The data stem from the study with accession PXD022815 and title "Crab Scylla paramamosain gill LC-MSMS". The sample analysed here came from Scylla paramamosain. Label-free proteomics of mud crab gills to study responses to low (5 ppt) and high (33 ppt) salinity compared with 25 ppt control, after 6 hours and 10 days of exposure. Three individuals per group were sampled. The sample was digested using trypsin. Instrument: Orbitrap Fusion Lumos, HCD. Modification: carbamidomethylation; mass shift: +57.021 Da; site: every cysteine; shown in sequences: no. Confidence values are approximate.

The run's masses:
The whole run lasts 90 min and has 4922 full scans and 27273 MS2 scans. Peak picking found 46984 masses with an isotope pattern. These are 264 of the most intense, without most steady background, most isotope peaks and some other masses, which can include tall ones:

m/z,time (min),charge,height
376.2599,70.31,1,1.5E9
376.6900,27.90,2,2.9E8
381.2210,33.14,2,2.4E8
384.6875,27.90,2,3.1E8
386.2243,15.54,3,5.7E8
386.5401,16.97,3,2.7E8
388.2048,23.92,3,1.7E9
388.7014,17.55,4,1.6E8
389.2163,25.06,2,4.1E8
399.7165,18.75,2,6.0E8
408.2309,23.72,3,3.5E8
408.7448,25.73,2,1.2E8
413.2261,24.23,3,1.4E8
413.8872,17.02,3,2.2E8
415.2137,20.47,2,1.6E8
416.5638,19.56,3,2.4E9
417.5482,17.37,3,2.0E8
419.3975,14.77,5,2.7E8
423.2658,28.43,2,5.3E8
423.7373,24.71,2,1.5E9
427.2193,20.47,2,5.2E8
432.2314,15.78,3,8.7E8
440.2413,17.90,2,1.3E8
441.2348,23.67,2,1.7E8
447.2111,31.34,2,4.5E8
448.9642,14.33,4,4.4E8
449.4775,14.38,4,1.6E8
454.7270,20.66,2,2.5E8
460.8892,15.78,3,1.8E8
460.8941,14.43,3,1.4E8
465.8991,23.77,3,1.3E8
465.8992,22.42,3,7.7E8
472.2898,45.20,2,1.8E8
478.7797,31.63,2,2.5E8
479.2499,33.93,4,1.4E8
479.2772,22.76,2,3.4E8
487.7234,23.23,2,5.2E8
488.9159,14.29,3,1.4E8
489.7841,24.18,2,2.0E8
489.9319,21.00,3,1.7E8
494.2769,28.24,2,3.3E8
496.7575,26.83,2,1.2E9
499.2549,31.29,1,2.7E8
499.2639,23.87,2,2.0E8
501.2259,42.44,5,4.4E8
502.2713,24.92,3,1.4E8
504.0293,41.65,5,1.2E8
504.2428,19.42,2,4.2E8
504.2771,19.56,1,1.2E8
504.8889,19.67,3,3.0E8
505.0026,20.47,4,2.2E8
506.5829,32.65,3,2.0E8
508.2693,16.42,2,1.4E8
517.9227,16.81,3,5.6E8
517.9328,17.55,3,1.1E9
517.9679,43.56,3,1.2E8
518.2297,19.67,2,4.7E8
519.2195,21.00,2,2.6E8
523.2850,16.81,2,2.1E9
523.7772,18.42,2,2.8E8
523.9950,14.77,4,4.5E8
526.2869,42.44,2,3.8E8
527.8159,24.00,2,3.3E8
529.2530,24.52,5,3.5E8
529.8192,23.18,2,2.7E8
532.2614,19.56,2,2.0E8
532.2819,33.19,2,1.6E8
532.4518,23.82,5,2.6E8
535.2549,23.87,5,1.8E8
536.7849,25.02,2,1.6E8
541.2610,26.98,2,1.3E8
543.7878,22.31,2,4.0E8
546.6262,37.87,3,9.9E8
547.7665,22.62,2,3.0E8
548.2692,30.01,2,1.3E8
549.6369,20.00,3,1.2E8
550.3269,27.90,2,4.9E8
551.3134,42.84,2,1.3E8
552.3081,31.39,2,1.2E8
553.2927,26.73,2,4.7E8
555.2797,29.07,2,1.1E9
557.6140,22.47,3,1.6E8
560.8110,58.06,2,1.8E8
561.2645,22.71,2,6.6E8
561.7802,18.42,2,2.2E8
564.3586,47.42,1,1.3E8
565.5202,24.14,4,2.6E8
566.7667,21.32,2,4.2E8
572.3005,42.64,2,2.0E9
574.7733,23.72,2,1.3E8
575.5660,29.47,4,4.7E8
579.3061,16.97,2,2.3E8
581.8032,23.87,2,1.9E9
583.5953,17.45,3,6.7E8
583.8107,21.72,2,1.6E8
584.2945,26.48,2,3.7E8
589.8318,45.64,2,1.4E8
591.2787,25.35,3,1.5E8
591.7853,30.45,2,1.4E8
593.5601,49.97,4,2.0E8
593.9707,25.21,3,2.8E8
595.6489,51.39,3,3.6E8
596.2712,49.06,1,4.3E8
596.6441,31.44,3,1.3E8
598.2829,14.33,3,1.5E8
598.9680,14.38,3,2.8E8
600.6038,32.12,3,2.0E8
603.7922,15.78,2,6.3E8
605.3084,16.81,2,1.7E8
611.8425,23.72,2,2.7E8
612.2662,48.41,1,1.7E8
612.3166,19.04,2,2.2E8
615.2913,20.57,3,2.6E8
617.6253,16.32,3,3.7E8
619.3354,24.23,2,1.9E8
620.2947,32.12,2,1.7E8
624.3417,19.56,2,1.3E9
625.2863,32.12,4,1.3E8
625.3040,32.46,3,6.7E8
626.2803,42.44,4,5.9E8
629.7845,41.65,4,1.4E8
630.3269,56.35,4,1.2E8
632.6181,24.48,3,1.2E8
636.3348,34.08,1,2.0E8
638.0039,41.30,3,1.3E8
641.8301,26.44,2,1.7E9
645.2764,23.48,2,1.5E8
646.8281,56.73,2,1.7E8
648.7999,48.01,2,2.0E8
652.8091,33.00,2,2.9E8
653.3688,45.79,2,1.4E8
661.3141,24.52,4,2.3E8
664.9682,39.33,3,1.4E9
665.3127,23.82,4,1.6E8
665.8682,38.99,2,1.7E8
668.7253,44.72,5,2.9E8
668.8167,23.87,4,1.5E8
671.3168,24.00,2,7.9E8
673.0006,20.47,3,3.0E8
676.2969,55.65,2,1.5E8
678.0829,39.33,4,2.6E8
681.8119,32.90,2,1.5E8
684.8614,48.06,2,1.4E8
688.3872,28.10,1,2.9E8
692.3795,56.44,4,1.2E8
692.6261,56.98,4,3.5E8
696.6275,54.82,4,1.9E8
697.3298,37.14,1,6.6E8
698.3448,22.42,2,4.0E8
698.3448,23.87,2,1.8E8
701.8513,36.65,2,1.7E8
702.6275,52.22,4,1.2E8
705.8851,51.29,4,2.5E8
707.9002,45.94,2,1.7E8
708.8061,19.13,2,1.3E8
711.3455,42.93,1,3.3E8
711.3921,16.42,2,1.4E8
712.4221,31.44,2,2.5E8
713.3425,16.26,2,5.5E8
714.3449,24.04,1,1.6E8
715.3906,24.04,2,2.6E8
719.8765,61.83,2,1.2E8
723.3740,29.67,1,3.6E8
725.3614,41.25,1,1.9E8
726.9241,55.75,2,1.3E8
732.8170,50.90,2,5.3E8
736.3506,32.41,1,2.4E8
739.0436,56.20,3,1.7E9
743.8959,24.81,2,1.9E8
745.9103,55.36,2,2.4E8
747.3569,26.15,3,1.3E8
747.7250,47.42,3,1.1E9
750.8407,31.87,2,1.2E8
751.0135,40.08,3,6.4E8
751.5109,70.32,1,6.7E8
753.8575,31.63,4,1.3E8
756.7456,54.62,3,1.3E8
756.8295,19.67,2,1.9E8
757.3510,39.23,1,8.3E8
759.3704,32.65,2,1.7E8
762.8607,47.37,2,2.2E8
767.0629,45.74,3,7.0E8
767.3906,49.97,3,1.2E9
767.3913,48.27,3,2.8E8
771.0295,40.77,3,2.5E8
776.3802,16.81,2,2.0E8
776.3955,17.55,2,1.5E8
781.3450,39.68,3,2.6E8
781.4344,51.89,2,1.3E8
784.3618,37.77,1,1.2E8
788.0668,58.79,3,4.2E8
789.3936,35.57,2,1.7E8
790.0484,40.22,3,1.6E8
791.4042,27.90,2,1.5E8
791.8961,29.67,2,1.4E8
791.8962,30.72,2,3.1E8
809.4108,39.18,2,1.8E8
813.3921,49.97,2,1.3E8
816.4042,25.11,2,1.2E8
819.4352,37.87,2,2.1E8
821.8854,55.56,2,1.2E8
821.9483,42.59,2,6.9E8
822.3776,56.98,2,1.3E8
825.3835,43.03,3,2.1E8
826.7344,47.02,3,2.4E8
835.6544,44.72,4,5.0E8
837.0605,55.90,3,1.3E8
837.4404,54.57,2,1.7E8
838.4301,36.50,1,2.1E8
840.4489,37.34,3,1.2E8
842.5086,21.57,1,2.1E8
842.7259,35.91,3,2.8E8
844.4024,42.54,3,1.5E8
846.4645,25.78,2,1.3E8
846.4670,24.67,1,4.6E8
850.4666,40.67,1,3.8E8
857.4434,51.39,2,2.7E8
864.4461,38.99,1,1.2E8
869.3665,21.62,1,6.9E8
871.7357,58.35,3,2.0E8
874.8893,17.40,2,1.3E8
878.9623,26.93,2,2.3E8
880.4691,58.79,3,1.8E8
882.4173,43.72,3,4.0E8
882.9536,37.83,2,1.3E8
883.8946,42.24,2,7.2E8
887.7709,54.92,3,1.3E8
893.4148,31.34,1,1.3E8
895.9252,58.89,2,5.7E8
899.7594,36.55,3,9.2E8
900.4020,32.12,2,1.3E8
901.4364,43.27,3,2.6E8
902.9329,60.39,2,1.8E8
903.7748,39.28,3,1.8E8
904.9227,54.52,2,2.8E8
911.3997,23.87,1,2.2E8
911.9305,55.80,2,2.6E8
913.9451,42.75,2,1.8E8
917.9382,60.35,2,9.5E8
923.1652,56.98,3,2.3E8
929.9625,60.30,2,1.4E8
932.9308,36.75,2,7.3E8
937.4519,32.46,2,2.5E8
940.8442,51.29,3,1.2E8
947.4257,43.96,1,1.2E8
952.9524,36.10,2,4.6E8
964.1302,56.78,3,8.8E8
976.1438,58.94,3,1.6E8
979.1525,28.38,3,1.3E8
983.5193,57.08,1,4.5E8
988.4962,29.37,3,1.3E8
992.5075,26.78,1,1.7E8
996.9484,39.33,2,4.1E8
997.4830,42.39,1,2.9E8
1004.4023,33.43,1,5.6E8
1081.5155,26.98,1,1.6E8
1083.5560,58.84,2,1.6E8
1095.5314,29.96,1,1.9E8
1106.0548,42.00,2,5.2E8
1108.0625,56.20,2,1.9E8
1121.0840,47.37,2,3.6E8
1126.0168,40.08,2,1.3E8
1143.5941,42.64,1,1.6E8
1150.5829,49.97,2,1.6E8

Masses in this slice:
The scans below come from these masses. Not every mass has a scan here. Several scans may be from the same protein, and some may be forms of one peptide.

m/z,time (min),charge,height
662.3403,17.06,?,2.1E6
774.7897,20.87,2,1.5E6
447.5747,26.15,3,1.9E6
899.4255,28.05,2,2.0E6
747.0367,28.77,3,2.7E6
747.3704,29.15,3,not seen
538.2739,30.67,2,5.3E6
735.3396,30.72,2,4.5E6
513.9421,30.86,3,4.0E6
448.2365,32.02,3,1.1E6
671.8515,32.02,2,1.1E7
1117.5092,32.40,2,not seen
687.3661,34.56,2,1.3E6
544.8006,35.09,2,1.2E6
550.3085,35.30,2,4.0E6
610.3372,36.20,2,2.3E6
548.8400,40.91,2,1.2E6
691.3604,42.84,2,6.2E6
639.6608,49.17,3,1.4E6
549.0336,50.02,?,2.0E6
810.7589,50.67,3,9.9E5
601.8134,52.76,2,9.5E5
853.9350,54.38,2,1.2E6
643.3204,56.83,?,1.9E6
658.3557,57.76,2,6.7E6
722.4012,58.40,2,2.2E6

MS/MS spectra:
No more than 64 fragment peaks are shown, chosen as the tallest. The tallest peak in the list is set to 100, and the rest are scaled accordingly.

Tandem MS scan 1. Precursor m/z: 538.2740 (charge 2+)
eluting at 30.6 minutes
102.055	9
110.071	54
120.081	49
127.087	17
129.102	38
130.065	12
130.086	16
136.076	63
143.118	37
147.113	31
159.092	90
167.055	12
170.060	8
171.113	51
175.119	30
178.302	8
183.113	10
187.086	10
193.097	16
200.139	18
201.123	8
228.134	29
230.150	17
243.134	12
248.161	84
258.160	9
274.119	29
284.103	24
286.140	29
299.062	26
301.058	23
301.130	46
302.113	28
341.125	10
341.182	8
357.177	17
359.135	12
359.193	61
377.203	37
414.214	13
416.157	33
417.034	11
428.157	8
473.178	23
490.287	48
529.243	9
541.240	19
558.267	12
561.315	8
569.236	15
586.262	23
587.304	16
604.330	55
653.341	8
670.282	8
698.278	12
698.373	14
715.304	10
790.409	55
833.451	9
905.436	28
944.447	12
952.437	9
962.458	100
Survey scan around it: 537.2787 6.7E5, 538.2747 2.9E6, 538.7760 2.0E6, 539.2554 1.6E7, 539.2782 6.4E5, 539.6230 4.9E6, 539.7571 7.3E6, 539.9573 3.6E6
Marked peaks: 147.11: y1 +K; 248.16: y2 +T; 377.20: y3 +E; 490.29: y4 +L; 604.33: y5 +N; 790.41: y6 +W; 905.44: y7 +D; 962.46: y8 +G; 171.11: b2 +LG; 286.14: b3 +D; 586.26: b5 +WN; 129.10: y1-H2O; 130.09: y1-NH3; 230.15: y2-H2O; 359.19: y3-H2O; 587.30: y5-NH3; 944.45: y8-H2O; 569.24: b5-NH3; 143.12: a2; 558.27: a5; 200.14: internal NL-CO; 228.13: internal NL; 243.13: internal LE; 274.12: internal DW-CO; 301.13: internal WN; 302.11: internal DW; 357.18: internal NLE; 359.14: internal GDW; 414.21: internal WNL; 416.16: internal DWN; 473.18: internal GDWN; 529.24: internal DWNL; 102.06: Imm-E; 159.09: Imm-W
Candidate sequences: {"LGDWNLETK": "99%"}
Source protein: Peptidase S1 domain-containing protein (O3P69_011371, A0AAW0T5B5)

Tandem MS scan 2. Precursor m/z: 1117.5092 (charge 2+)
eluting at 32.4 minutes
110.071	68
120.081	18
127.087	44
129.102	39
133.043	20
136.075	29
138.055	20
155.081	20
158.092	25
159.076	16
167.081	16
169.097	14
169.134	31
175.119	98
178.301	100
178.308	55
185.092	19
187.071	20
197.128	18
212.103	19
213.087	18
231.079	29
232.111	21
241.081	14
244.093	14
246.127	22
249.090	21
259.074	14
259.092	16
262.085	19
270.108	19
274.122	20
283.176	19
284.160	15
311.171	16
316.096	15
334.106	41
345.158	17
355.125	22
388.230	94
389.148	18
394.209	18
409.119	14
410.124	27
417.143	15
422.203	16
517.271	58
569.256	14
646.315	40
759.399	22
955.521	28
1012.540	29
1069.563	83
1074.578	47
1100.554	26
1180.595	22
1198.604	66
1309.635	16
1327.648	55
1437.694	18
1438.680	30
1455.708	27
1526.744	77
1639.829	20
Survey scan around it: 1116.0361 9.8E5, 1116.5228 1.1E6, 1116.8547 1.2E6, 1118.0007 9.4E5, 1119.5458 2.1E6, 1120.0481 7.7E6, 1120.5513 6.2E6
Marked peaks: 175.12: y1 +R; 388.23: y4 +GGV; 517.27: y5 +E; 646.32: y6 +E; 759.40: y7 +I; 955.52: y9 +PV; 1012.54: y10 +G; 1069.56: y11 +G; 1198.60: y12 +E; 1327.65: y13 +E; 1455.71: y14 +Q; 1526.74: y15 +A; 1639.83: y16 +L; 187.07: b2 +GE; 334.11: b3 +M[+15.9949]; 158.09: y1-NH3; 1180.60: y12-H2O; 1309.64: y13-H2O; 1437.69: y14-H2O; 1438.68: y14-NH3; 270.11: b3-CH4SO; 316.10: b3-H2O; 417.14: b4-H2O; 159.08: a2; 127.09: internal GP-CO; 155.08: internal GP; 169.13: internal PV-CO; 197.13: internal PV; 212.10: internal GGP; 231.08: internal M[+15.9949]T-H2O; 241.08: internal EE-H2O; 244.09: internal EGG; 246.13: internal CL-CO; 249.09: internal M[+15.9949]T; 259.09: internal EE; 262.09: internal TC; 274.12: internal CL; 311.17: internal GGPV; 345.16: internal CLA; 409.12: internal M[+15.9949]TC; 133.04: Imm-C(cam)
Candidate sequences: {"GEM[+15.9949]TCLAQEEGGPVIEEGGVR": "99%"}
Source protein: asparaginase (O3P69_004645, A0AAW0UAH9)

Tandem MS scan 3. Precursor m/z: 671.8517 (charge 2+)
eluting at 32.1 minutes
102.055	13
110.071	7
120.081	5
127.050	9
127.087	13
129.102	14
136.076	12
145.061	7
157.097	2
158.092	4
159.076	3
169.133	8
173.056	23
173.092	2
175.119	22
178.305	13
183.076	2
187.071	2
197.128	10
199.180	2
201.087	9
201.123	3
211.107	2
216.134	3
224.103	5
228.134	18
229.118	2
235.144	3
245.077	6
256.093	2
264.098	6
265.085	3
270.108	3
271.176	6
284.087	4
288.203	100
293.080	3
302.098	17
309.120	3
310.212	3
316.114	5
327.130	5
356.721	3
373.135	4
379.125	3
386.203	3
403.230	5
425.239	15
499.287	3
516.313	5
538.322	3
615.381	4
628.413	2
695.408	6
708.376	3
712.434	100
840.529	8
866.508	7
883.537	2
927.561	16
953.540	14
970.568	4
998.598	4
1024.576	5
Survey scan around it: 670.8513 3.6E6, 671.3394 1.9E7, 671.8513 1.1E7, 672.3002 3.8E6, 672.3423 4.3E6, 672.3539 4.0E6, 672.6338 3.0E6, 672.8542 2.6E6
Marked peaks: 175.12: y1 +R; 288.20: y2 +I; 403.23: y3 +D; 516.31: y4 +L; 615.38: y5 +V; 712.43: y6 +P; 356.72: y6^2; 883.54: y7 +K[+43.0058]; 970.57: y8 +S; 173.06: b2 +GD; 302.10: b3 +E; 373.14: b4 +A; 158.09: y1-NH3; 271.18: y2-NH3; 386.20: y3-NH3; 499.29: y4-NH3; 695.41: y6-NH3; 866.51: y7-NH3; 953.54: y8-NH3; 1024.58: y9-NH3; 284.09: b3-H2O; 145.06: a2; 159.08: internal AS; 169.13: internal PV-CO; 173.09: internal EA-CO; 183.08: internal EA-H2O; 197.13: internal PV; 201.09: internal EA; 201.12: internal LD-CO; 229.12: internal LD; 245.08: internal DE; 310.21: internal PVL; 316.11: internal DEA; 425.24: internal PVLD; 538.32: internal PVLDI; 102.06: Imm-E
Candidate sequences: {"GDEASK[+43.0058]PVLDIR": "90%"}
Source protein: Peptidase S1 domain-containing protein (O3P69_011371, A0AAW0T5B5)

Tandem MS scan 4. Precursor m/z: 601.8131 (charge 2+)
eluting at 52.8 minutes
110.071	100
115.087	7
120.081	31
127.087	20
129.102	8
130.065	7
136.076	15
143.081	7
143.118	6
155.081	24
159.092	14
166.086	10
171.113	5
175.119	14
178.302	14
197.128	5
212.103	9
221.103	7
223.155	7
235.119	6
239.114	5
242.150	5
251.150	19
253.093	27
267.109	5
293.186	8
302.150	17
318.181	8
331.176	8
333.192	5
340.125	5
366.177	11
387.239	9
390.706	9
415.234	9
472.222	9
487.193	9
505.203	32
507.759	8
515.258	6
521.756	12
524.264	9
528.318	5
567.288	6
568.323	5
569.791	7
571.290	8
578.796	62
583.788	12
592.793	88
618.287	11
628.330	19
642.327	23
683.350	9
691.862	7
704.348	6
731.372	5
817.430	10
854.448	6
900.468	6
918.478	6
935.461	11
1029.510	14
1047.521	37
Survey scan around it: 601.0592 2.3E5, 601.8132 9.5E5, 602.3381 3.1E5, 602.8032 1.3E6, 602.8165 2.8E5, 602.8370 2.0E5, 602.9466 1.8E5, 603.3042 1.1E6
Marked peaks: 166.09: y1 +F; 505.20: y4 +HDS; 618.29: y5 +L; 731.37: y6 +I; 935.46: y8 +GF; 171.11: b2 +LG; 487.19: y4-H2O; 507.76: y9-H2O^2; 143.12: a2; 212.10: internal GPG; 302.15: internal PGF; 318.18: internal GFI; 340.13: internal HDS; 366.18: internal LHD; 415.23: internal PGFI; 528.32: internal PGFIL; 110.07: Imm-H; 120.08: Imm-F
Candidate sequences: {"LGPGFILHDSF": "90%"}
Source protein: Peptidase S1 domain-containing protein (O3P69_011371, A0AAW0T5B5)

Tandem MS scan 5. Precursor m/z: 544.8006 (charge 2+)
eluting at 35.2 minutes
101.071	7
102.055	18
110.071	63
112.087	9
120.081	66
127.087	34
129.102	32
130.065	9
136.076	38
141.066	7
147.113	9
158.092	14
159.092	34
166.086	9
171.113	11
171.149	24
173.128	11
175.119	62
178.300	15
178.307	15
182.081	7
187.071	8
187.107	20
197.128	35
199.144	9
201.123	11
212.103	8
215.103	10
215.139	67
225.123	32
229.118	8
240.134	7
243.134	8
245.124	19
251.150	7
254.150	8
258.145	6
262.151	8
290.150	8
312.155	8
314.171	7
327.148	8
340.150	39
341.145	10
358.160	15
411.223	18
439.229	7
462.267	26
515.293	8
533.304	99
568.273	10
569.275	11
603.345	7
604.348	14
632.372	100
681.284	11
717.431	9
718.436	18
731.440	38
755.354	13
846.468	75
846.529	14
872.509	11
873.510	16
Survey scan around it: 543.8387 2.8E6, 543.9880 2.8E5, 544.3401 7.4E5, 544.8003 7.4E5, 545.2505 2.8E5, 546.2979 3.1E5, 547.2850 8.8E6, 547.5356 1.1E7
Marked peaks: 175.12: y1 +R; 262.15: y2 +S; 462.27: y4 +SI; 533.30: y5 +A; 632.37: y6 +V; 731.44: y7 +V; 846.47: y8 +D; 243.13: b2 +EL; 358.16: b3 +D; 158.09: y1-NH3; 245.12: y2-NH3; 515.29: y5-H2O; 225.12: b2-H2O; 340.15: b3-H2O; 102.06: a1; 215.14: a2; 171.11: internal VA; 171.15: internal VV-CO; 173.13: internal SI-CO; 187.11: internal DV-CO; 199.14: internal VV; 201.12: internal SI; 215.10: internal DV; 229.12: internal LD; 240.13: internal VAS-H2O; 258.15: internal VAS; 314.17: internal DVV; 112.09: Imm-R-NH3
Candidate sequences: {"ELDVVASISR": "99%"}
Source protein: asparaginase (O3P69_004645, A0AAW0UAH9)

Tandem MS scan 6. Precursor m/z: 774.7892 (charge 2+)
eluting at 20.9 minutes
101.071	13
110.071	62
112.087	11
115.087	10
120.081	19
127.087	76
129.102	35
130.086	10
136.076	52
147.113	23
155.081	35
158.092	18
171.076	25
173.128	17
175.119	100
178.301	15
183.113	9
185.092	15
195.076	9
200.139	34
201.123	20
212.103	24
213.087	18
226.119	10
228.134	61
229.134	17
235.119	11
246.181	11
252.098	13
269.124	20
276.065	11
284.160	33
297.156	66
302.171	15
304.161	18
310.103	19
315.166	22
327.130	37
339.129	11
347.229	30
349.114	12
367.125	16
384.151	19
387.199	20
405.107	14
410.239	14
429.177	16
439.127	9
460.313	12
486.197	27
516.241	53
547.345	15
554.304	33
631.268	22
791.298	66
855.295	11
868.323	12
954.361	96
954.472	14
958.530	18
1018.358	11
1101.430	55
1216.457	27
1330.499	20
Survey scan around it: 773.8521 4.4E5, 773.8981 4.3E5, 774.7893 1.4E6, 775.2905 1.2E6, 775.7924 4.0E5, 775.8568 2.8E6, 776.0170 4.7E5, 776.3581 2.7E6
Marked peaks: 175.12: y1 +R; 304.16: y2 +E; 855.30: y6; 1018.36: y7 +Y; 155.08: b2 +GP; 269.12: b3 +N; 384.15: b4 +D; 158.09: y1-NH3; 387.20: y3-CH4SO; 516.24: y4-CH4SO; 631.27: y5-CH4SO; 791.30: y6-CH4SO; 954.36: y7-CH4SO; 1101.43: y8-CH4SO; 1216.46: y9-CH4SO; 1330.50: y10-CH4SO; 252.10: b3-NH3; 367.13: b4-NH3; 127.09: a2; 327.13: internal PND; 405.11: internal CDE; 439.13: internal YCD; 112.09: Imm-R-NH3; 120.08: Imm-F; 136.08: Imm-Y
Candidate sequences: {"GPNDFYCDEM[+15.9949]ER": "99%"}
Source protein: T-complex protein 1 subunit alpha (A0A096ZS66)

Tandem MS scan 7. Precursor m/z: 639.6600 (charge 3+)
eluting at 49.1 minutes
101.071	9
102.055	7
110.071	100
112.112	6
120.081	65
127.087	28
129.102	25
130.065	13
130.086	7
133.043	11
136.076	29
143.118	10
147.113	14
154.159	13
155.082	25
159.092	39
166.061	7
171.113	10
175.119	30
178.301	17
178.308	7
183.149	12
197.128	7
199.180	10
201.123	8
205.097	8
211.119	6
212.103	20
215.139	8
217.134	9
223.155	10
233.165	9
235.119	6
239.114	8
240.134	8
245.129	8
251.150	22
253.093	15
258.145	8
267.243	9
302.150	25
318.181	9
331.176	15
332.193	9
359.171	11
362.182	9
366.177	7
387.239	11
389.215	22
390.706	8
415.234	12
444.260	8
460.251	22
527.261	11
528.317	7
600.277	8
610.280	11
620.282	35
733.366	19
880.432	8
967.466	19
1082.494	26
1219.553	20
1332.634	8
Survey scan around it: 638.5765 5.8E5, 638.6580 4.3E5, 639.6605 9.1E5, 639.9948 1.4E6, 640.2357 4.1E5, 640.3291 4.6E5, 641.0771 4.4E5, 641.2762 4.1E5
Against scan 4, the neutral mass is about 714.35 Da heavier. The peaks in common include that scan's b2. Moved by the same mass: scan 4's y1 to 880.43 (y8 here), y4 to 1219.55 (y11 here), y5 to 1332.63 (y12 here).
Marked peaks: 147.11: y1 +K; 332.19: y3 +GQ; 389.22: y4 +G; 460.25: y5 +A; 620.28: y6 +C; 733.37: y7 +L; 880.43: y8 +F; 967.47: y9 +S; 1082.49: y10 +D; 1219.55: y11 +H; 610.28: y11^2; 1332.63: y12 +L; 171.11: b2 +LG; 129.10: y1-H2O; 130.09: y1-NH3; 258.15: y2-NH3; 143.12: a2; 127.09: internal GP-CO; 155.08: internal GP; 205.10: internal GF; 212.10: internal GPG; 223.16: internal LH-CO; 251.15: internal LH; 253.09: internal HD; 302.15: internal PGF; 318.18: internal GFI; 359.17: internal GPGF; 366.18: internal LHD; 415.23: internal PGFI; 528.32: internal PGFIL; 101.07: Imm-Q; 110.07: Imm-H; 120.08: Imm-F; 133.04: Imm-C(cam)
Candidate sequences: {"LGPGFILHDSFLCAGGQK": "99%"}
Source protein: Peptidase S1 domain-containing protein (O3P69_011371, A0AAW0T5B5)

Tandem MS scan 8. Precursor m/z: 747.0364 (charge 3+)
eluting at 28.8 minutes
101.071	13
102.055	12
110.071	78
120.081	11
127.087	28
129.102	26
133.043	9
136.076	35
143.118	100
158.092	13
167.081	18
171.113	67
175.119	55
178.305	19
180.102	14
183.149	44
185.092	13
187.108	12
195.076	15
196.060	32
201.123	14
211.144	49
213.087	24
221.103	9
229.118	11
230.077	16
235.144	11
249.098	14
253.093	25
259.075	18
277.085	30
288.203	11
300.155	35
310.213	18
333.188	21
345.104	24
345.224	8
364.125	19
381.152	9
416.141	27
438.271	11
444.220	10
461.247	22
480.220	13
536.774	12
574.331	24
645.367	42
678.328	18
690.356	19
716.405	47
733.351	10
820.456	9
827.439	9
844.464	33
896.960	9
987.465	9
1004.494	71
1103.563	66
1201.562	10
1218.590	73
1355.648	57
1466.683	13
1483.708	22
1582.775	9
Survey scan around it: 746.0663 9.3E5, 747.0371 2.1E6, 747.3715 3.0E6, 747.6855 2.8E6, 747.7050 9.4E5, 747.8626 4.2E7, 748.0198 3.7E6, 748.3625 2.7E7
Marked peaks: 175.12: y1 +R; 333.19: y3 +GT; 461.25: y4 +Q; 574.33: y5 +L; 645.37: y6 +A; 716.41: y7 +A; 844.46: y8 +Q; 1004.49: y9 +C; 1103.56: y10 +V; 1218.59: y11 +D; 1355.65: y12 +H; 678.33: y12^2; 1483.71: y13 +Q; 1582.78: y14 +V; 896.96: y16^2 +PL; 171.11: b2 +AV; 300.16: b3 +E; 158.09: y1-NH3; 444.22: y4-NH3; 827.44: y8-NH3; 987.47: y9-NH3; 1201.56: y11-NH3; 1466.68: y13-NH3; 733.35: y13-H2O^2; 820.46: b8-CH4SO; 143.12: a2; 183.15: internal PL-CO; 201.12: internal VE-CO; 211.14: internal PL; 229.12: internal VE; 253.09: internal HD; 259.08: internal EM[+15.9949]-H2O; 277.09: internal EM[+15.9949]; 310.21: internal PLV; 381.15: internal QHD; 438.27: internal PLVQ; 480.22: internal VQHD; 690.36: internal PLVQHD; 101.07: Imm-Q; 102.06: Imm-E; 110.07: Imm-H; 133.04: Imm-C(cam)
Candidate sequences: {"AVEM[+15.9949]PLVQHDVCQAALQGTR": "99%"}
Source protein: Peptidase S1 domain-containing protein (O3P69_011371, A0AAW0T5B5)

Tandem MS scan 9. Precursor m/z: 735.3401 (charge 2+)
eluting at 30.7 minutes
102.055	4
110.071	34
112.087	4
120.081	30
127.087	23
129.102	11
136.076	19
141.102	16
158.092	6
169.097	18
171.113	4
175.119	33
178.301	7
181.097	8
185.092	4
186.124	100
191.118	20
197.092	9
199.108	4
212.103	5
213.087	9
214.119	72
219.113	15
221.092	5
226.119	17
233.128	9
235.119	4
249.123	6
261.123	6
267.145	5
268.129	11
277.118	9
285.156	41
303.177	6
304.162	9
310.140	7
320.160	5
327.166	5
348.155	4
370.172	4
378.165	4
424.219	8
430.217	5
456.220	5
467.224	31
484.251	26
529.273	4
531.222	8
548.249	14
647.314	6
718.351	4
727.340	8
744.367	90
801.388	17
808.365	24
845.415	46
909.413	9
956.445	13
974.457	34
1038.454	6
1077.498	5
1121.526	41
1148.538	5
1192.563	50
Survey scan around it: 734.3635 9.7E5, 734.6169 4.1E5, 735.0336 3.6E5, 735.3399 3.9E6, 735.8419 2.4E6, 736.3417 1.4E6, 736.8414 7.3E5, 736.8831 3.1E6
Marked peaks: 175.12: y1 +R; 304.16: y2 +E; 548.25: y4 +PM[+15.9949]; 808.37: y6 +PY; 909.41: y7 +T; 1038.45: y8 +E; 214.12: b2 +NV; 285.16: b3 +A; 158.09: y1-NH3; 484.25: y4-CH4SO; 531.22: y4-NH3; 647.31: y5-CH4SO; 744.37: y6-CH4SO; 845.42: y7-CH4SO; 974.46: y8-CH4SO; 1121.53: y9-CH4SO; 1192.56: y10-CH4SO; 197.09: b2-NH3; 267.15: b3-H2O; 268.13: b3-NH3; 186.12: a2; 348.16: internal AFE; 378.17: internal FET; 102.06: Imm-E; 112.09: Imm-R-NH3; 120.08: Imm-F; 136.08: Imm-Y
Candidate sequences: {"NVAFETPYPM[+15.9949]ER": "99%"}
Source protein: Dolichyl-diphosphooligosaccharide--protein glycosyltransferase subunit 1 (O3P69_016431, A0AAW0TE59)

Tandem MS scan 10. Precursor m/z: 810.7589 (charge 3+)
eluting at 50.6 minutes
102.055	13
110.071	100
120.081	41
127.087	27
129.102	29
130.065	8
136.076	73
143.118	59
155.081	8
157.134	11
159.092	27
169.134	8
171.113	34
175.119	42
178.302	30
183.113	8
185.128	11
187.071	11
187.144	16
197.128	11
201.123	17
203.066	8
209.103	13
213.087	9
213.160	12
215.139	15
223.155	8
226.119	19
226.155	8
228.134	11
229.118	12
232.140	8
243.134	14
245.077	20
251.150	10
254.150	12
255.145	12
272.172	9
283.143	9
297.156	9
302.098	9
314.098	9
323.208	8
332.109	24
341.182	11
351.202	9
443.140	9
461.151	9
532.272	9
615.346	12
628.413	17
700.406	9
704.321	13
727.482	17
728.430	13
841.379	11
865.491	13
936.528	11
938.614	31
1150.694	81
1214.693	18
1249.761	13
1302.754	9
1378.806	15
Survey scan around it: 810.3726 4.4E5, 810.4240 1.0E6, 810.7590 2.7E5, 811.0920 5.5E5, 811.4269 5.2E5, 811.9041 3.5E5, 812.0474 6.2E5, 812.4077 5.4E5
Marked peaks: 175.12: y1 +R; 232.14: y2 +G; 628.41: y6; 727.48: y7 +V; 1214.69: y11; 171.11: b2 +GL; 228.13: b3 +G; 938.61: y9-CH4SO; 1150.69: y11-CH4SO; 1249.76: y12-CH4SO; 1378.81: y13-CH4SO; 297.16: b4-H2O; 143.12: a2; 102.06: Imm-E
Candidate sequences: {"GLGSVESDEIEVPDKM[+15.9949]VGLIIGR with an M+1 precursor": "90%"}
Source protein: K Homology domain-containing protein (O3P69_011096, A0AAW0STD7)

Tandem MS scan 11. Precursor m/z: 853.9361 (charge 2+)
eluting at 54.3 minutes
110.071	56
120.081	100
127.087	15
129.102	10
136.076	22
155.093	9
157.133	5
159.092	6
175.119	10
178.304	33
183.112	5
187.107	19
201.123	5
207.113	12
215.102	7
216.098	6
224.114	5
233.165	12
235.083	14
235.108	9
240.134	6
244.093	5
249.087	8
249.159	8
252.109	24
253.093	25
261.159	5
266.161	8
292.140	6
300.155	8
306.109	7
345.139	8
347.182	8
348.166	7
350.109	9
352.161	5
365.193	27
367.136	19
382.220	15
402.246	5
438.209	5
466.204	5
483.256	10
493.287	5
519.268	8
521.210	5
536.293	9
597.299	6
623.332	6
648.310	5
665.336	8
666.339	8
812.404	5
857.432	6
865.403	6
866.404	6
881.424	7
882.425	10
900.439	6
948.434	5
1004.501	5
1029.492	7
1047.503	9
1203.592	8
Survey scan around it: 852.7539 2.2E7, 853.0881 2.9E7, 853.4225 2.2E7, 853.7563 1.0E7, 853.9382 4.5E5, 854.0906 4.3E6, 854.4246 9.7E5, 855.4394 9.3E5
Marked peaks: 175.12: y1 +R; 521.21: y4 +ECG; 948.43: y8; 1047.50: y9 +V; 1203.59: y11 +GV; 466.20: y8-NH3^2; 1029.49: y9-H2O; 249.16: a2; 136.08: Imm-Y; 159.09: Imm-W
Candidate sequences: {"YIQVGVVAWGIECGR": "90%"}
Source protein: Peptidase S1 domain-containing protein (O3P69_011371, A0AAW0T5B5)

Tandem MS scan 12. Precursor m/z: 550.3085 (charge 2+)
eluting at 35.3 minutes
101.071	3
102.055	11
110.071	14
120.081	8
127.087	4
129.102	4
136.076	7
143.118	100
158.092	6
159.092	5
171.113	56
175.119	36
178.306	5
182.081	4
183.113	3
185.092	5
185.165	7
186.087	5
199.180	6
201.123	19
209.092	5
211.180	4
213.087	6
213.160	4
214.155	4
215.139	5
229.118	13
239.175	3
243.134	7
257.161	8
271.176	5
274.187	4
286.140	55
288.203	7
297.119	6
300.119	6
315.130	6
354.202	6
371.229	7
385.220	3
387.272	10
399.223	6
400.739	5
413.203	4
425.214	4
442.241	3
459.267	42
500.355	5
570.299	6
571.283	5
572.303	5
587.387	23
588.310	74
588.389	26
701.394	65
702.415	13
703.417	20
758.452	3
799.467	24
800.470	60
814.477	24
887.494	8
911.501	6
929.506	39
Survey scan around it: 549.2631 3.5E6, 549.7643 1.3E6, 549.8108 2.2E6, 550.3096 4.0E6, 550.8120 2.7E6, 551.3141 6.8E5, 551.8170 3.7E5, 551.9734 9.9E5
Marked peaks: 175.12: y1 +R; 274.19: y2 +V; 459.27: y4 +GQ; 588.31: y5 +E; 701.39: y6 +I; 814.48: y7 +L; 929.51: y8 +D; 171.11: b2 +GL; 286.14: b3 +D; 399.22: b4 +L; 158.09: y1-NH3; 257.16: y2-NH3; 385.22: y3-NH3; 442.24: y4-NH3; 570.30: y5-H2O; 571.28: y5-NH3; 911.50: y8-H2O; 143.12: a2; 371.23: a4; 186.09: internal GQ; 201.12: internal LD-CO; 215.14: internal IE-CO; 229.12: internal LD; 243.13: internal IE; 297.12: internal EGQ-H2O; 315.13: internal EGQ; 101.07: Imm-Q; 102.06: Imm-E
Candidate sequences: {"GLDLIEGQVR": "99%"}
Source protein: T-complex protein 1 subunit alpha (A0A096ZS66)

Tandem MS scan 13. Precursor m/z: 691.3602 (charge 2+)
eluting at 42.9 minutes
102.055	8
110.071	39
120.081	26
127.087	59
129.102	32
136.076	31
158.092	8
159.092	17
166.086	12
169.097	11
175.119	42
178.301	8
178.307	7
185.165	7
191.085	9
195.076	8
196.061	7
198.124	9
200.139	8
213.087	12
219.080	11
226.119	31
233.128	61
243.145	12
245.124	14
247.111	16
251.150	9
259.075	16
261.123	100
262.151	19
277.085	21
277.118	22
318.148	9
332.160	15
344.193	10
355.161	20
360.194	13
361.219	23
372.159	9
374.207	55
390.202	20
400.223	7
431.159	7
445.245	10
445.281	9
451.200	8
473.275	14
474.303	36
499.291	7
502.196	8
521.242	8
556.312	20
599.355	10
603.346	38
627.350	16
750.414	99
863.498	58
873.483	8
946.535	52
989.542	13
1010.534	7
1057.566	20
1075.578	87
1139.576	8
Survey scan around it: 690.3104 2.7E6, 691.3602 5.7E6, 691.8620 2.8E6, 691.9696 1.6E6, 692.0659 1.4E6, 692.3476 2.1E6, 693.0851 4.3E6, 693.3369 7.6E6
Marked peaks: 175.12: y1 +R; 262.15: y2 +S; 361.22: y3 +V; 474.30: y4 +I; 603.35: y5 +E; 750.41: y6 +F; 863.50: y7 +I; 1010.53: y8 +M[+15.9949]; 1139.58: y9 +E; 243.15: b2 +AK[+43.0058]; 158.09: y1-NH3; 245.12: y2-NH3; 946.54: y8-CH4SO; 1075.58: y9-CH4SO; 226.12: b2-NH3; 355.16: b3-NH3; 502.20: b4-NH3; 344.19: a3; 390.20: internal IFE; 102.06: Imm-E; 120.08: Imm-F
Candidate sequences: {"AK[+43.0058]EM[+15.9949]IFEIVSR": "65%", "[+43.0058]-AKEM[+15.9949]IFEIVSR": "25%"}
The doubt is over which residue is modified.
Source protein: K Homology domain-containing protein (O3P69_011096, A0AAW0STD7)

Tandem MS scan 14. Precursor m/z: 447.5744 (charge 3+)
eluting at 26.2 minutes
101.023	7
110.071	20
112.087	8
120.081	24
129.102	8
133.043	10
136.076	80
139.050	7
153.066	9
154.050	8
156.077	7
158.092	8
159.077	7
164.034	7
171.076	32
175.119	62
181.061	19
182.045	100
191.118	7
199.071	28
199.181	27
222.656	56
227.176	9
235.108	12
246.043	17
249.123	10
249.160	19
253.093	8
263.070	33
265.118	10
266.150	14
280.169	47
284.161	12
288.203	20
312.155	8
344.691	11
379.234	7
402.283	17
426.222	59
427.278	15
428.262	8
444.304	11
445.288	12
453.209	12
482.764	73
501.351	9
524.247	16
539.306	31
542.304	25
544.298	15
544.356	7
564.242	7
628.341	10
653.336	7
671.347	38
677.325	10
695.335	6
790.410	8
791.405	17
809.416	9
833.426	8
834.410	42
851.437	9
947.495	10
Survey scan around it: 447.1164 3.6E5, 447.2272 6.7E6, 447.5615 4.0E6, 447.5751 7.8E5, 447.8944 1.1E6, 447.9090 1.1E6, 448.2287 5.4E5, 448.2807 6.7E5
Marked peaks: 175.12: y1 +R; 445.29: y3 +VK[+43.0058]; 544.36: y4 +V; 453.21: b4; 524.25: b5 +A; 158.09: y1-NH3; 427.28: y3-H2O; 428.26: y3-NH3; 110.07: Imm-H; 112.09: Imm-R-NH3; 133.04: Imm-C(cam)
Candidate sequences: {"SLHDALCVVK[+43.0058]R": "40%"}
Source protein: T-complex protein 1 subunit alpha (A0A096ZS66), if the peptide is right

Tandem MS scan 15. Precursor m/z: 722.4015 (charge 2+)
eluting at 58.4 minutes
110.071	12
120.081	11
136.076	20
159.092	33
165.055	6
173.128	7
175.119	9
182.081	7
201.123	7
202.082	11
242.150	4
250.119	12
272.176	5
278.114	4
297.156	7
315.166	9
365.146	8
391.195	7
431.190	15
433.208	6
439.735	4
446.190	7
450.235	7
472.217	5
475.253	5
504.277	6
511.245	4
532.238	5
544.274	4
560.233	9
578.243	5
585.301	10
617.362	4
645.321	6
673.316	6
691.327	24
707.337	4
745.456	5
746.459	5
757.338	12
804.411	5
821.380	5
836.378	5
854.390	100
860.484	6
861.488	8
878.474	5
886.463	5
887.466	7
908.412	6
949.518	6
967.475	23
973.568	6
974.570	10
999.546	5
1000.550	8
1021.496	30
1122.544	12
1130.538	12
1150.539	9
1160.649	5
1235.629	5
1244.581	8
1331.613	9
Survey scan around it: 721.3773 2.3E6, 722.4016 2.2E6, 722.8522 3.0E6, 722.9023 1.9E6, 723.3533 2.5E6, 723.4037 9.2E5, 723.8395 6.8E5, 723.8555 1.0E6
Marked peaks: none made
Candidate sequences: none found

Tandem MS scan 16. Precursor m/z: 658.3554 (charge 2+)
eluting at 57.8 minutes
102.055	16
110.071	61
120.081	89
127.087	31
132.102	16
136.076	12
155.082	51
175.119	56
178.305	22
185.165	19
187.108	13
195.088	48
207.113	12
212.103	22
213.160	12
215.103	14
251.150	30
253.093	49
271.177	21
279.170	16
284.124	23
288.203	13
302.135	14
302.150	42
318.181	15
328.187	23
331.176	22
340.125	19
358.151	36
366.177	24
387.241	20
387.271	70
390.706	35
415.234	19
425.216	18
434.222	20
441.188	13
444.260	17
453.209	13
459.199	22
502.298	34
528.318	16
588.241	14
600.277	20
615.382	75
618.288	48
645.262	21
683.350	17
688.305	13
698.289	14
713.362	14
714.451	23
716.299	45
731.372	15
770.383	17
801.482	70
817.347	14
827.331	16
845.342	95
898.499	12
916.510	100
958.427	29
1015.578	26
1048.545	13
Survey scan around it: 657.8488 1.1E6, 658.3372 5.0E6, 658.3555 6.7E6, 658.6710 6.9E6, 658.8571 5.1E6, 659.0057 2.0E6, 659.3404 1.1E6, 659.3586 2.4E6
Against scan 4, this peptide measures about 113.08 Da heavier. Moved by the same mass: scan 4's y1 to 279.17 (y2 here), y4 to 618.29 (y5 here), y5 to 731.37 (y6 here), y8 to 1048.55 (y9 here).
Marked peaks: 132.10: y1 +L; 279.17: y2 +F; 618.29: y5 +HDS; 731.37: y6 +L; 1048.55: y9 +GFI; 600.28: y5-H2O; 713.36: y6-H2O; 110.07: Imm-H; 120.08: Imm-F
Candidate sequences: {"LGPGFILHDSFL": "85%"}
Source protein: Peptidase S1 domain-containing protein (O3P69_011371, A0AAW0T5B5)

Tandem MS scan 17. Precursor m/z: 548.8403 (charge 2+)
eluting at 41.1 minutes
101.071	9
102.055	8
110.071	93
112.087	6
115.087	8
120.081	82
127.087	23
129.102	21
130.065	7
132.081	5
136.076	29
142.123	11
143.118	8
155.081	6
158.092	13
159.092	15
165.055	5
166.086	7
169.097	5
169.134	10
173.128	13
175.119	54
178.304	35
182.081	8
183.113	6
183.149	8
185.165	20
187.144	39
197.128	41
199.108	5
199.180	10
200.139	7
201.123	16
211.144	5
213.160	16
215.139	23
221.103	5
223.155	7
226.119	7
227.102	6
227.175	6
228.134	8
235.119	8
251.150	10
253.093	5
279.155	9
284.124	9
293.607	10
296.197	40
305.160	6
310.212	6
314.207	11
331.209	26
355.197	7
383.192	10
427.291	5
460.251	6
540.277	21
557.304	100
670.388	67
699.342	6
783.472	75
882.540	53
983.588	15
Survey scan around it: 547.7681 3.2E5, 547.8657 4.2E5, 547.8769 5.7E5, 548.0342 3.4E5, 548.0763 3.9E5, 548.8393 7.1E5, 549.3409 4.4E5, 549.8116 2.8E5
Marked peaks: 175.12: y1 +R; 331.21: y3 +GV; 460.25: y4 +E; 557.30: y5 +P; 279.16: y5^2; 670.39: y6 +L; 783.47: y7 +I; 882.54: y8 +V; 983.59: y9 +T; 215.14: b2 +LT; 314.21: b3 +V; 427.29: b4 +I; 158.09: y1-NH3; 540.28: y5-NH3; 197.13: b2-H2O; 296.20: b3-H2O; 187.14: a2; 173.13: internal TV-CO; 183.11: internal TV-H2O; 183.15: internal LP-CO; 185.17: internal VI-CO; 199.11: internal PE-CO; 199.18: internal IL-CO; 201.12: internal TV; 211.14: internal LP; 213.16: internal VI; 227.10: internal PE; 227.18: internal IL; 284.12: internal PEG; 383.19: internal PEGV; 102.06: Imm-E; 112.09: Imm-R-NH3
Candidate sequences: {"LTVILPEGVR": "99%"}
Source protein: Dolichyl-diphosphooligosaccharide--protein glycosyltransferase subunit 1 (O3P69_016431, A0AAW0TE59)

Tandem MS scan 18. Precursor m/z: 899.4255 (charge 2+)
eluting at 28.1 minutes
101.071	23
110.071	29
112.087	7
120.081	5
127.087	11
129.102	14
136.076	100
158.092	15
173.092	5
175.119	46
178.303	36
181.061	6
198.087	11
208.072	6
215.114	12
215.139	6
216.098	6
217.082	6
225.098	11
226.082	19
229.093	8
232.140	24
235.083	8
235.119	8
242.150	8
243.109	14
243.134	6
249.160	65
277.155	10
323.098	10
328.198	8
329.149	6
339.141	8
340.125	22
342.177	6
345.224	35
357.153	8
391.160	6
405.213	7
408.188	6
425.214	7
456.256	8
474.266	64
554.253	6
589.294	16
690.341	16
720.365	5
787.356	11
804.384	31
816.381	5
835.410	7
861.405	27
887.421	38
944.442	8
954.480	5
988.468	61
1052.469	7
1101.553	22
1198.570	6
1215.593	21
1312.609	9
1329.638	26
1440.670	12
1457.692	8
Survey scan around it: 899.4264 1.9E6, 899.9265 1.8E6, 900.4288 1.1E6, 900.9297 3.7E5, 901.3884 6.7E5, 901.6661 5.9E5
Marked peaks: 175.12: y1 +R; 232.14: y2 +G; 345.22: y3 +L; 474.27: y4 +E; 589.29: y5 +D; 690.34: y6 +T; 804.38: y7 +N; 1052.47: y9 +TM[+15.9949]; 277.16: b2 +YI; 405.21: b3 +Q; 158.09: y1-NH3; 215.11: y2-NH3; 328.20: y3-NH3; 456.26: y4-H2O; 787.36: y7-NH3; 887.42: y8-CH4SO; 988.47: y9-CH4SO; 1101.55: y10-CH4SO; 1215.59: y11-CH4SO; 1329.64: y12-CH4SO; 1457.69: y13-CH4SO; 249.16: a2; 198.09: internal NT-H2O; 215.14: internal LT; 216.10: internal NT; 217.08: internal TD; 229.09: internal NN; 242.15: internal IQ; 243.11: internal QN; 243.13: internal EL; 342.18: internal NNL; 357.15: internal QNN; 101.07: Imm-Q; 112.09: Imm-R-NH3; 136.08: Imm-Y
Candidate sequences: {"YIQNNLTM[+15.9949]NTDELGR": "99%"}
Source protein: T-complex protein 1 subunit alpha (A0A096ZS66)

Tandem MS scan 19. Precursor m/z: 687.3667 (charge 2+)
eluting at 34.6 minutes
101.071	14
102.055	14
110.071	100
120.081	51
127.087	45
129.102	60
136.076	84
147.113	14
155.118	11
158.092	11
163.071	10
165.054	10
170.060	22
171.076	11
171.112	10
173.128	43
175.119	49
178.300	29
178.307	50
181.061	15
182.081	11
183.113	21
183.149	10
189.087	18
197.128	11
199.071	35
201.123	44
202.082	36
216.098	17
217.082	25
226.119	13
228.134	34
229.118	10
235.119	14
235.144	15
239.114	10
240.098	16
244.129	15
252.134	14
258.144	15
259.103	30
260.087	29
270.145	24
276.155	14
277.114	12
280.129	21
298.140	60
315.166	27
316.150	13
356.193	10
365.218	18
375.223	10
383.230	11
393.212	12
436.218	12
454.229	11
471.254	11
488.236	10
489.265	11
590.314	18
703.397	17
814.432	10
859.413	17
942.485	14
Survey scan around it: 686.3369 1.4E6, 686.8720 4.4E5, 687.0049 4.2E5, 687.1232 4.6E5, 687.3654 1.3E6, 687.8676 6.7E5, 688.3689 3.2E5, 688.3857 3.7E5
Marked peaks: 147.11: y1 +K; 276.16: y2 +E; 375.22: y3 +V; 489.27: y4 +N; 590.31: y5 +T; 703.40: y6 +L; 217.08: b2 +ES; 316.15: b3 +V; 129.10: y1-H2O; 258.14: y2-H2O; 471.25: y4-H2O; 814.43: y7-NH3; 942.49: y8-NH3; 199.07: b2-H2O; 298.14: b3-H2O; 102.06: a1; 189.09: a2; 315.17: internal TNV; 356.19: internal VQQ; 101.07: Imm-Q
Candidate sequences: {"ESVVQQLTNVEK": "99%"}
Source protein: Dolichyl-diphosphooligosaccharide--protein glycosyltransferase subunit 1 (O3P69_016431, A0AAW0TE59)

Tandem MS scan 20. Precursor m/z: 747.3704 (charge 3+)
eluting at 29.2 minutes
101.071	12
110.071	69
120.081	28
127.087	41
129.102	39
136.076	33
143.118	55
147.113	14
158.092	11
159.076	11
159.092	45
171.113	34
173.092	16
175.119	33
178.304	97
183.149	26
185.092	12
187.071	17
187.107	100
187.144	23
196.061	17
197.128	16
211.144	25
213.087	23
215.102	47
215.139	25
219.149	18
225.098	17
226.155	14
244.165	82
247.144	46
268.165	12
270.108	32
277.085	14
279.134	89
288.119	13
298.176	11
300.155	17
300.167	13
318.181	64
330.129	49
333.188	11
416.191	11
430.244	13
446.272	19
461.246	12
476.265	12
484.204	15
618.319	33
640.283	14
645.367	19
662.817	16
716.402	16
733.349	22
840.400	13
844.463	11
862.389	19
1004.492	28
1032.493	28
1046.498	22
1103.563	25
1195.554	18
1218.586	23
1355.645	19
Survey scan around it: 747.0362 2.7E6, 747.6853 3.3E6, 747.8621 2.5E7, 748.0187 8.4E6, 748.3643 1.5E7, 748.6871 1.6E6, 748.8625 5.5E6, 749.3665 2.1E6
Marked peaks: 175.12: y1 +R; 333.19: y3 +GT; 461.25: y4 +Q; 645.37: y6 +AL; 716.40: y7 +A; 844.46: y8 +Q; 1004.49: y9 +C; 1103.56: y10 +V; 1218.59: y11 +D; 1355.65: y12 +H; 171.11: b2 +AV; 300.16: b3 +E; 158.09: y1-NH3; 733.35: y13-H2O^2; 143.12: a2; 101.07: Imm-Q; 110.07: Imm-H
Candidate sequences: {"AVEM[+15.9949]PLVQHDVCQAALQGTR with an M+1 precursor": "98%"}
Source protein: Peptidase S1 domain-containing protein (O3P69_011371, A0AAW0T5B5)

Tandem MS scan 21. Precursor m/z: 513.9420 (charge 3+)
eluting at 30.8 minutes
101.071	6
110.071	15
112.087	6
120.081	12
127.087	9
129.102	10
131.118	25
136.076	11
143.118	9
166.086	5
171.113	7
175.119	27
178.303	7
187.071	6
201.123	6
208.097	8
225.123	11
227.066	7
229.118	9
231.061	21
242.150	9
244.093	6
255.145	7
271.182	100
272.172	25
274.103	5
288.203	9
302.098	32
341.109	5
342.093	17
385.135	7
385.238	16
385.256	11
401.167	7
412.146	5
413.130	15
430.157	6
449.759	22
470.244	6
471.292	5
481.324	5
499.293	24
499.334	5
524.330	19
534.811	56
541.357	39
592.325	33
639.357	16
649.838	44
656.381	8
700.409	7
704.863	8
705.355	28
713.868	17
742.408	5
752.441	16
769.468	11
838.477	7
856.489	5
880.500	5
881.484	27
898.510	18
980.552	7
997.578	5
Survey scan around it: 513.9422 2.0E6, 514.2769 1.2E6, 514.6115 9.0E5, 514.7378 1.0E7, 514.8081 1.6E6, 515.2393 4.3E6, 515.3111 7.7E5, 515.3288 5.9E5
Marked peaks: 175.12: y1 +R; 272.17: y2 +P; 541.36: y4 +LR; 271.18: y4^2; 656.38: y5 +D; 769.47: y6 +L; 385.24: y6^2; 898.51: y7 +E; 449.76: y7^2; 997.58: y8 +V; 499.29: y8^2; 534.81: y9^2 +A; 592.33: y10^2 +D; 649.84: y11^2 +D; 713.87: y12^2 +Q; 242.15: b2 +IQ; 255.15: y2-NH3; 524.33: y4-NH3; 639.36: y5-NH3; 752.44: y6-NH3; 880.50: y7-H2O; 881.48: y7-NH3; 980.55: y8-NH3; 704.86: y12-H2O^2; 705.36: y12-NH3^2; 225.12: b2-NH3; 143.12: internal AV-CO; 171.11: internal AV; 187.07: internal DA; 201.12: internal VE-CO; 229.12: internal VE; 231.06: internal DD; 244.09: internal QD; 302.10: internal DDA; 401.17: internal DDAV; 430.16: internal QDDA; 101.07: Imm-Q; 112.09: Imm-R-NH3
Candidate sequences: {"IQDDAVELDLRPR": "99%"}
Source protein: Dolichyl-diphosphooligosaccharide--protein glycosyltransferase subunit 1 (O3P69_016431, A0AAW0TE59)

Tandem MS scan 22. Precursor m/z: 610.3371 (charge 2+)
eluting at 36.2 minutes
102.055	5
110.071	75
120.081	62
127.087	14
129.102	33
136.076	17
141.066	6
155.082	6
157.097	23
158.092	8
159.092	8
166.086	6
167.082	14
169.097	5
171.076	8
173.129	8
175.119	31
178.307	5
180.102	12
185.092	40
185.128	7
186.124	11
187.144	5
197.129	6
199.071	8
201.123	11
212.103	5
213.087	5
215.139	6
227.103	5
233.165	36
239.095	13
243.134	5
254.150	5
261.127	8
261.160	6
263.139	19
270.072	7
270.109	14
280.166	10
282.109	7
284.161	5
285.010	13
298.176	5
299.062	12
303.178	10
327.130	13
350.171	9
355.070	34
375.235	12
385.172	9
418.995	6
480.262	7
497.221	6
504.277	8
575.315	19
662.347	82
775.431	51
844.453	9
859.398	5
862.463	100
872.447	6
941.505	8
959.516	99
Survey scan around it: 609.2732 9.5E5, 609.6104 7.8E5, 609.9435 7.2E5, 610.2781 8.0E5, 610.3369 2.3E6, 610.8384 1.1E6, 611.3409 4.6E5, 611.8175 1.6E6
Marked peaks: 175.12: y1 +R; 375.24: y3 +TV; 504.28: y4 +E; 575.32: y5 +A; 662.35: y6 +S; 775.43: y7 +I; 862.46: y8 +S; 959.52: y9 +P; 480.26: y9^2; 261.16: b2 +IF; 158.09: y1-NH3; 844.45: y8-H2O; 941.51: y9-H2O; 233.17: a2; 157.10: internal PS-CO; 167.08: internal PS-H2O; 173.13: internal SI-CO; 185.09: internal PS; 201.12: internal SI; 280.17: internal PSI-H2O; 298.18: internal PSI; 102.06: Imm-E; 120.08: Imm-F
Candidate sequences: {"IFPSISAETVR": "99%"}
Source protein: asparaginase (O3P69_004645, A0AAW0UAH9)

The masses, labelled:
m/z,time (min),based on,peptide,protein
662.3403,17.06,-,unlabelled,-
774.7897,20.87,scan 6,GPNDFYCDEM[+15.9949]ER,T-complex protein 1 subunit alpha (A0A096ZS66)
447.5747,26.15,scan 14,SLHDALCVVK[+43.0058]R (only a guess),"T-complex protein 1 subunit alpha (A0A096ZS66), if the peptide is right"
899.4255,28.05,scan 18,YIQNNLTM[+15.9949]NTDELGR,T-complex protein 1 subunit alpha (A0A096ZS66)
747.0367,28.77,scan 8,AVEM[+15.9949]PLVQHDVCQAALQGTR,Peptidase S1 domain-containing protein (A0AAW0T5B5)
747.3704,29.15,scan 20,AVEM[+15.9949]PLVQHDVCQAALQGTR with an M+1 precursor,Peptidase S1 domain-containing protein (A0AAW0T5B5)
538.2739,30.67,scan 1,LGDWNLETK,Peptidase S1 domain-containing protein (A0AAW0T5B5)
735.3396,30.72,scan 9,NVAFETPYPM[+15.9949]ER,Dolichyl-diphosphooligosaccharide--protein glycosyltransferase subunit 1 (A0AAW0TE59)
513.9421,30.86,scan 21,IQDDAVELDLRPR,Dolichyl-diphosphooligosaccharide--protein glycosyltransferase subunit 1 (A0AAW0TE59)
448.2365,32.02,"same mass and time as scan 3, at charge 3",GDEASK[+43.0058]PVLDIR,Peptidase S1 domain-containing protein (A0AAW0T5B5)
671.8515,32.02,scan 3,GDEASK[+43.0058]PVLDIR,Peptidase S1 domain-containing protein (A0AAW0T5B5)
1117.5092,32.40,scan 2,GEM[+15.9949]TCLAQEEGGPVIEEGGVR,asparaginase (A0AAW0UAH9)
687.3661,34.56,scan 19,ESVVQQLTNVEK,Dolichyl-diphosphooligosaccharide--protein glycosyltransferase subunit 1 (A0AAW0TE59)
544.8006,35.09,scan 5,ELDVVASISR,asparaginase (A0AAW0UAH9)
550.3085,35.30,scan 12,GLDLIEGQVR,T-complex protein 1 subunit alpha (A0A096ZS66)
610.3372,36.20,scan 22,IFPSISAETVR,asparaginase (A0AAW0UAH9)
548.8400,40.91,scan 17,LTVILPEGVR,Dolichyl-diphosphooligosaccharide--protein glycosyltransferase subunit 1 (A0AAW0TE59)
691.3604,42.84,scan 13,AK[+43.0058]EM[+15.9949]IFEIVSR (site uncertain),K Homology domain-containing protein (A0AAW0STD7)
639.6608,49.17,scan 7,LGPGFILHDSFLCAGGQK,Peptidase S1 domain-containing protein (A0AAW0T5B5)
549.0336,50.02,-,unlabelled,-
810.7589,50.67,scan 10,GLGSVESDEIEVPDKM[+15.9949]VGLIIGR with an M+1 precursor,K Homology domain-containing protein (A0AAW0STD7)
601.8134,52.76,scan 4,LGPGFILHDSF,Peptidase S1 domain-containing protein (A0AAW0T5B5)
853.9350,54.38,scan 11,YIQVGVVAWGIECGR,Peptidase S1 domain-containing protein (A0AAW0T5B5)
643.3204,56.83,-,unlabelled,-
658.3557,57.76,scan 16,LGPGFILHDSFL,Peptidase S1 domain-containing protein (A0AAW0T5B5)
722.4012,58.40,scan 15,unlabelled,-

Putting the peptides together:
- Scans 1, 3, 4, 7, 8, 11, 16 and 20: 7 peptides of Peptidase S1 domain-containing protein (O3P69_011371, A0AAW0T5B5). These scans cover residues 242-250, 333-370, 395-409 and 439-450 of its 454 residues.
- Scans 2, 5 and 22: 3 peptides of asparaginase (O3P69_004645, A0AAW0UAH9). These scans cover residues 290-300 and 406-436 of its 649 residues.
- Scans 6, 12 and 18: 3 peptides of T-complex protein 1 subunit alpha (A0A096ZS66). These scans cover residues 133-147, 381-392 and 489-498 of its 555 residues. Scan 14 may belong here too.
- Scans 9, 17, 19 and 21: 4 peptides of Dolichyl-diphosphooligosaccharide--protein glycosyltransferase subunit 1 (O3P69_016431, A0AAW0TE59). These scans cover residues 304-316, 367-388 and 557-568 of its 604 residues.
- Scans 10 and 13: 2 peptides of K Homology domain-containing protein (O3P69_011096, A0AAW0STD7). These scans cover residues 136-158 and 200-210 of its 813 residues.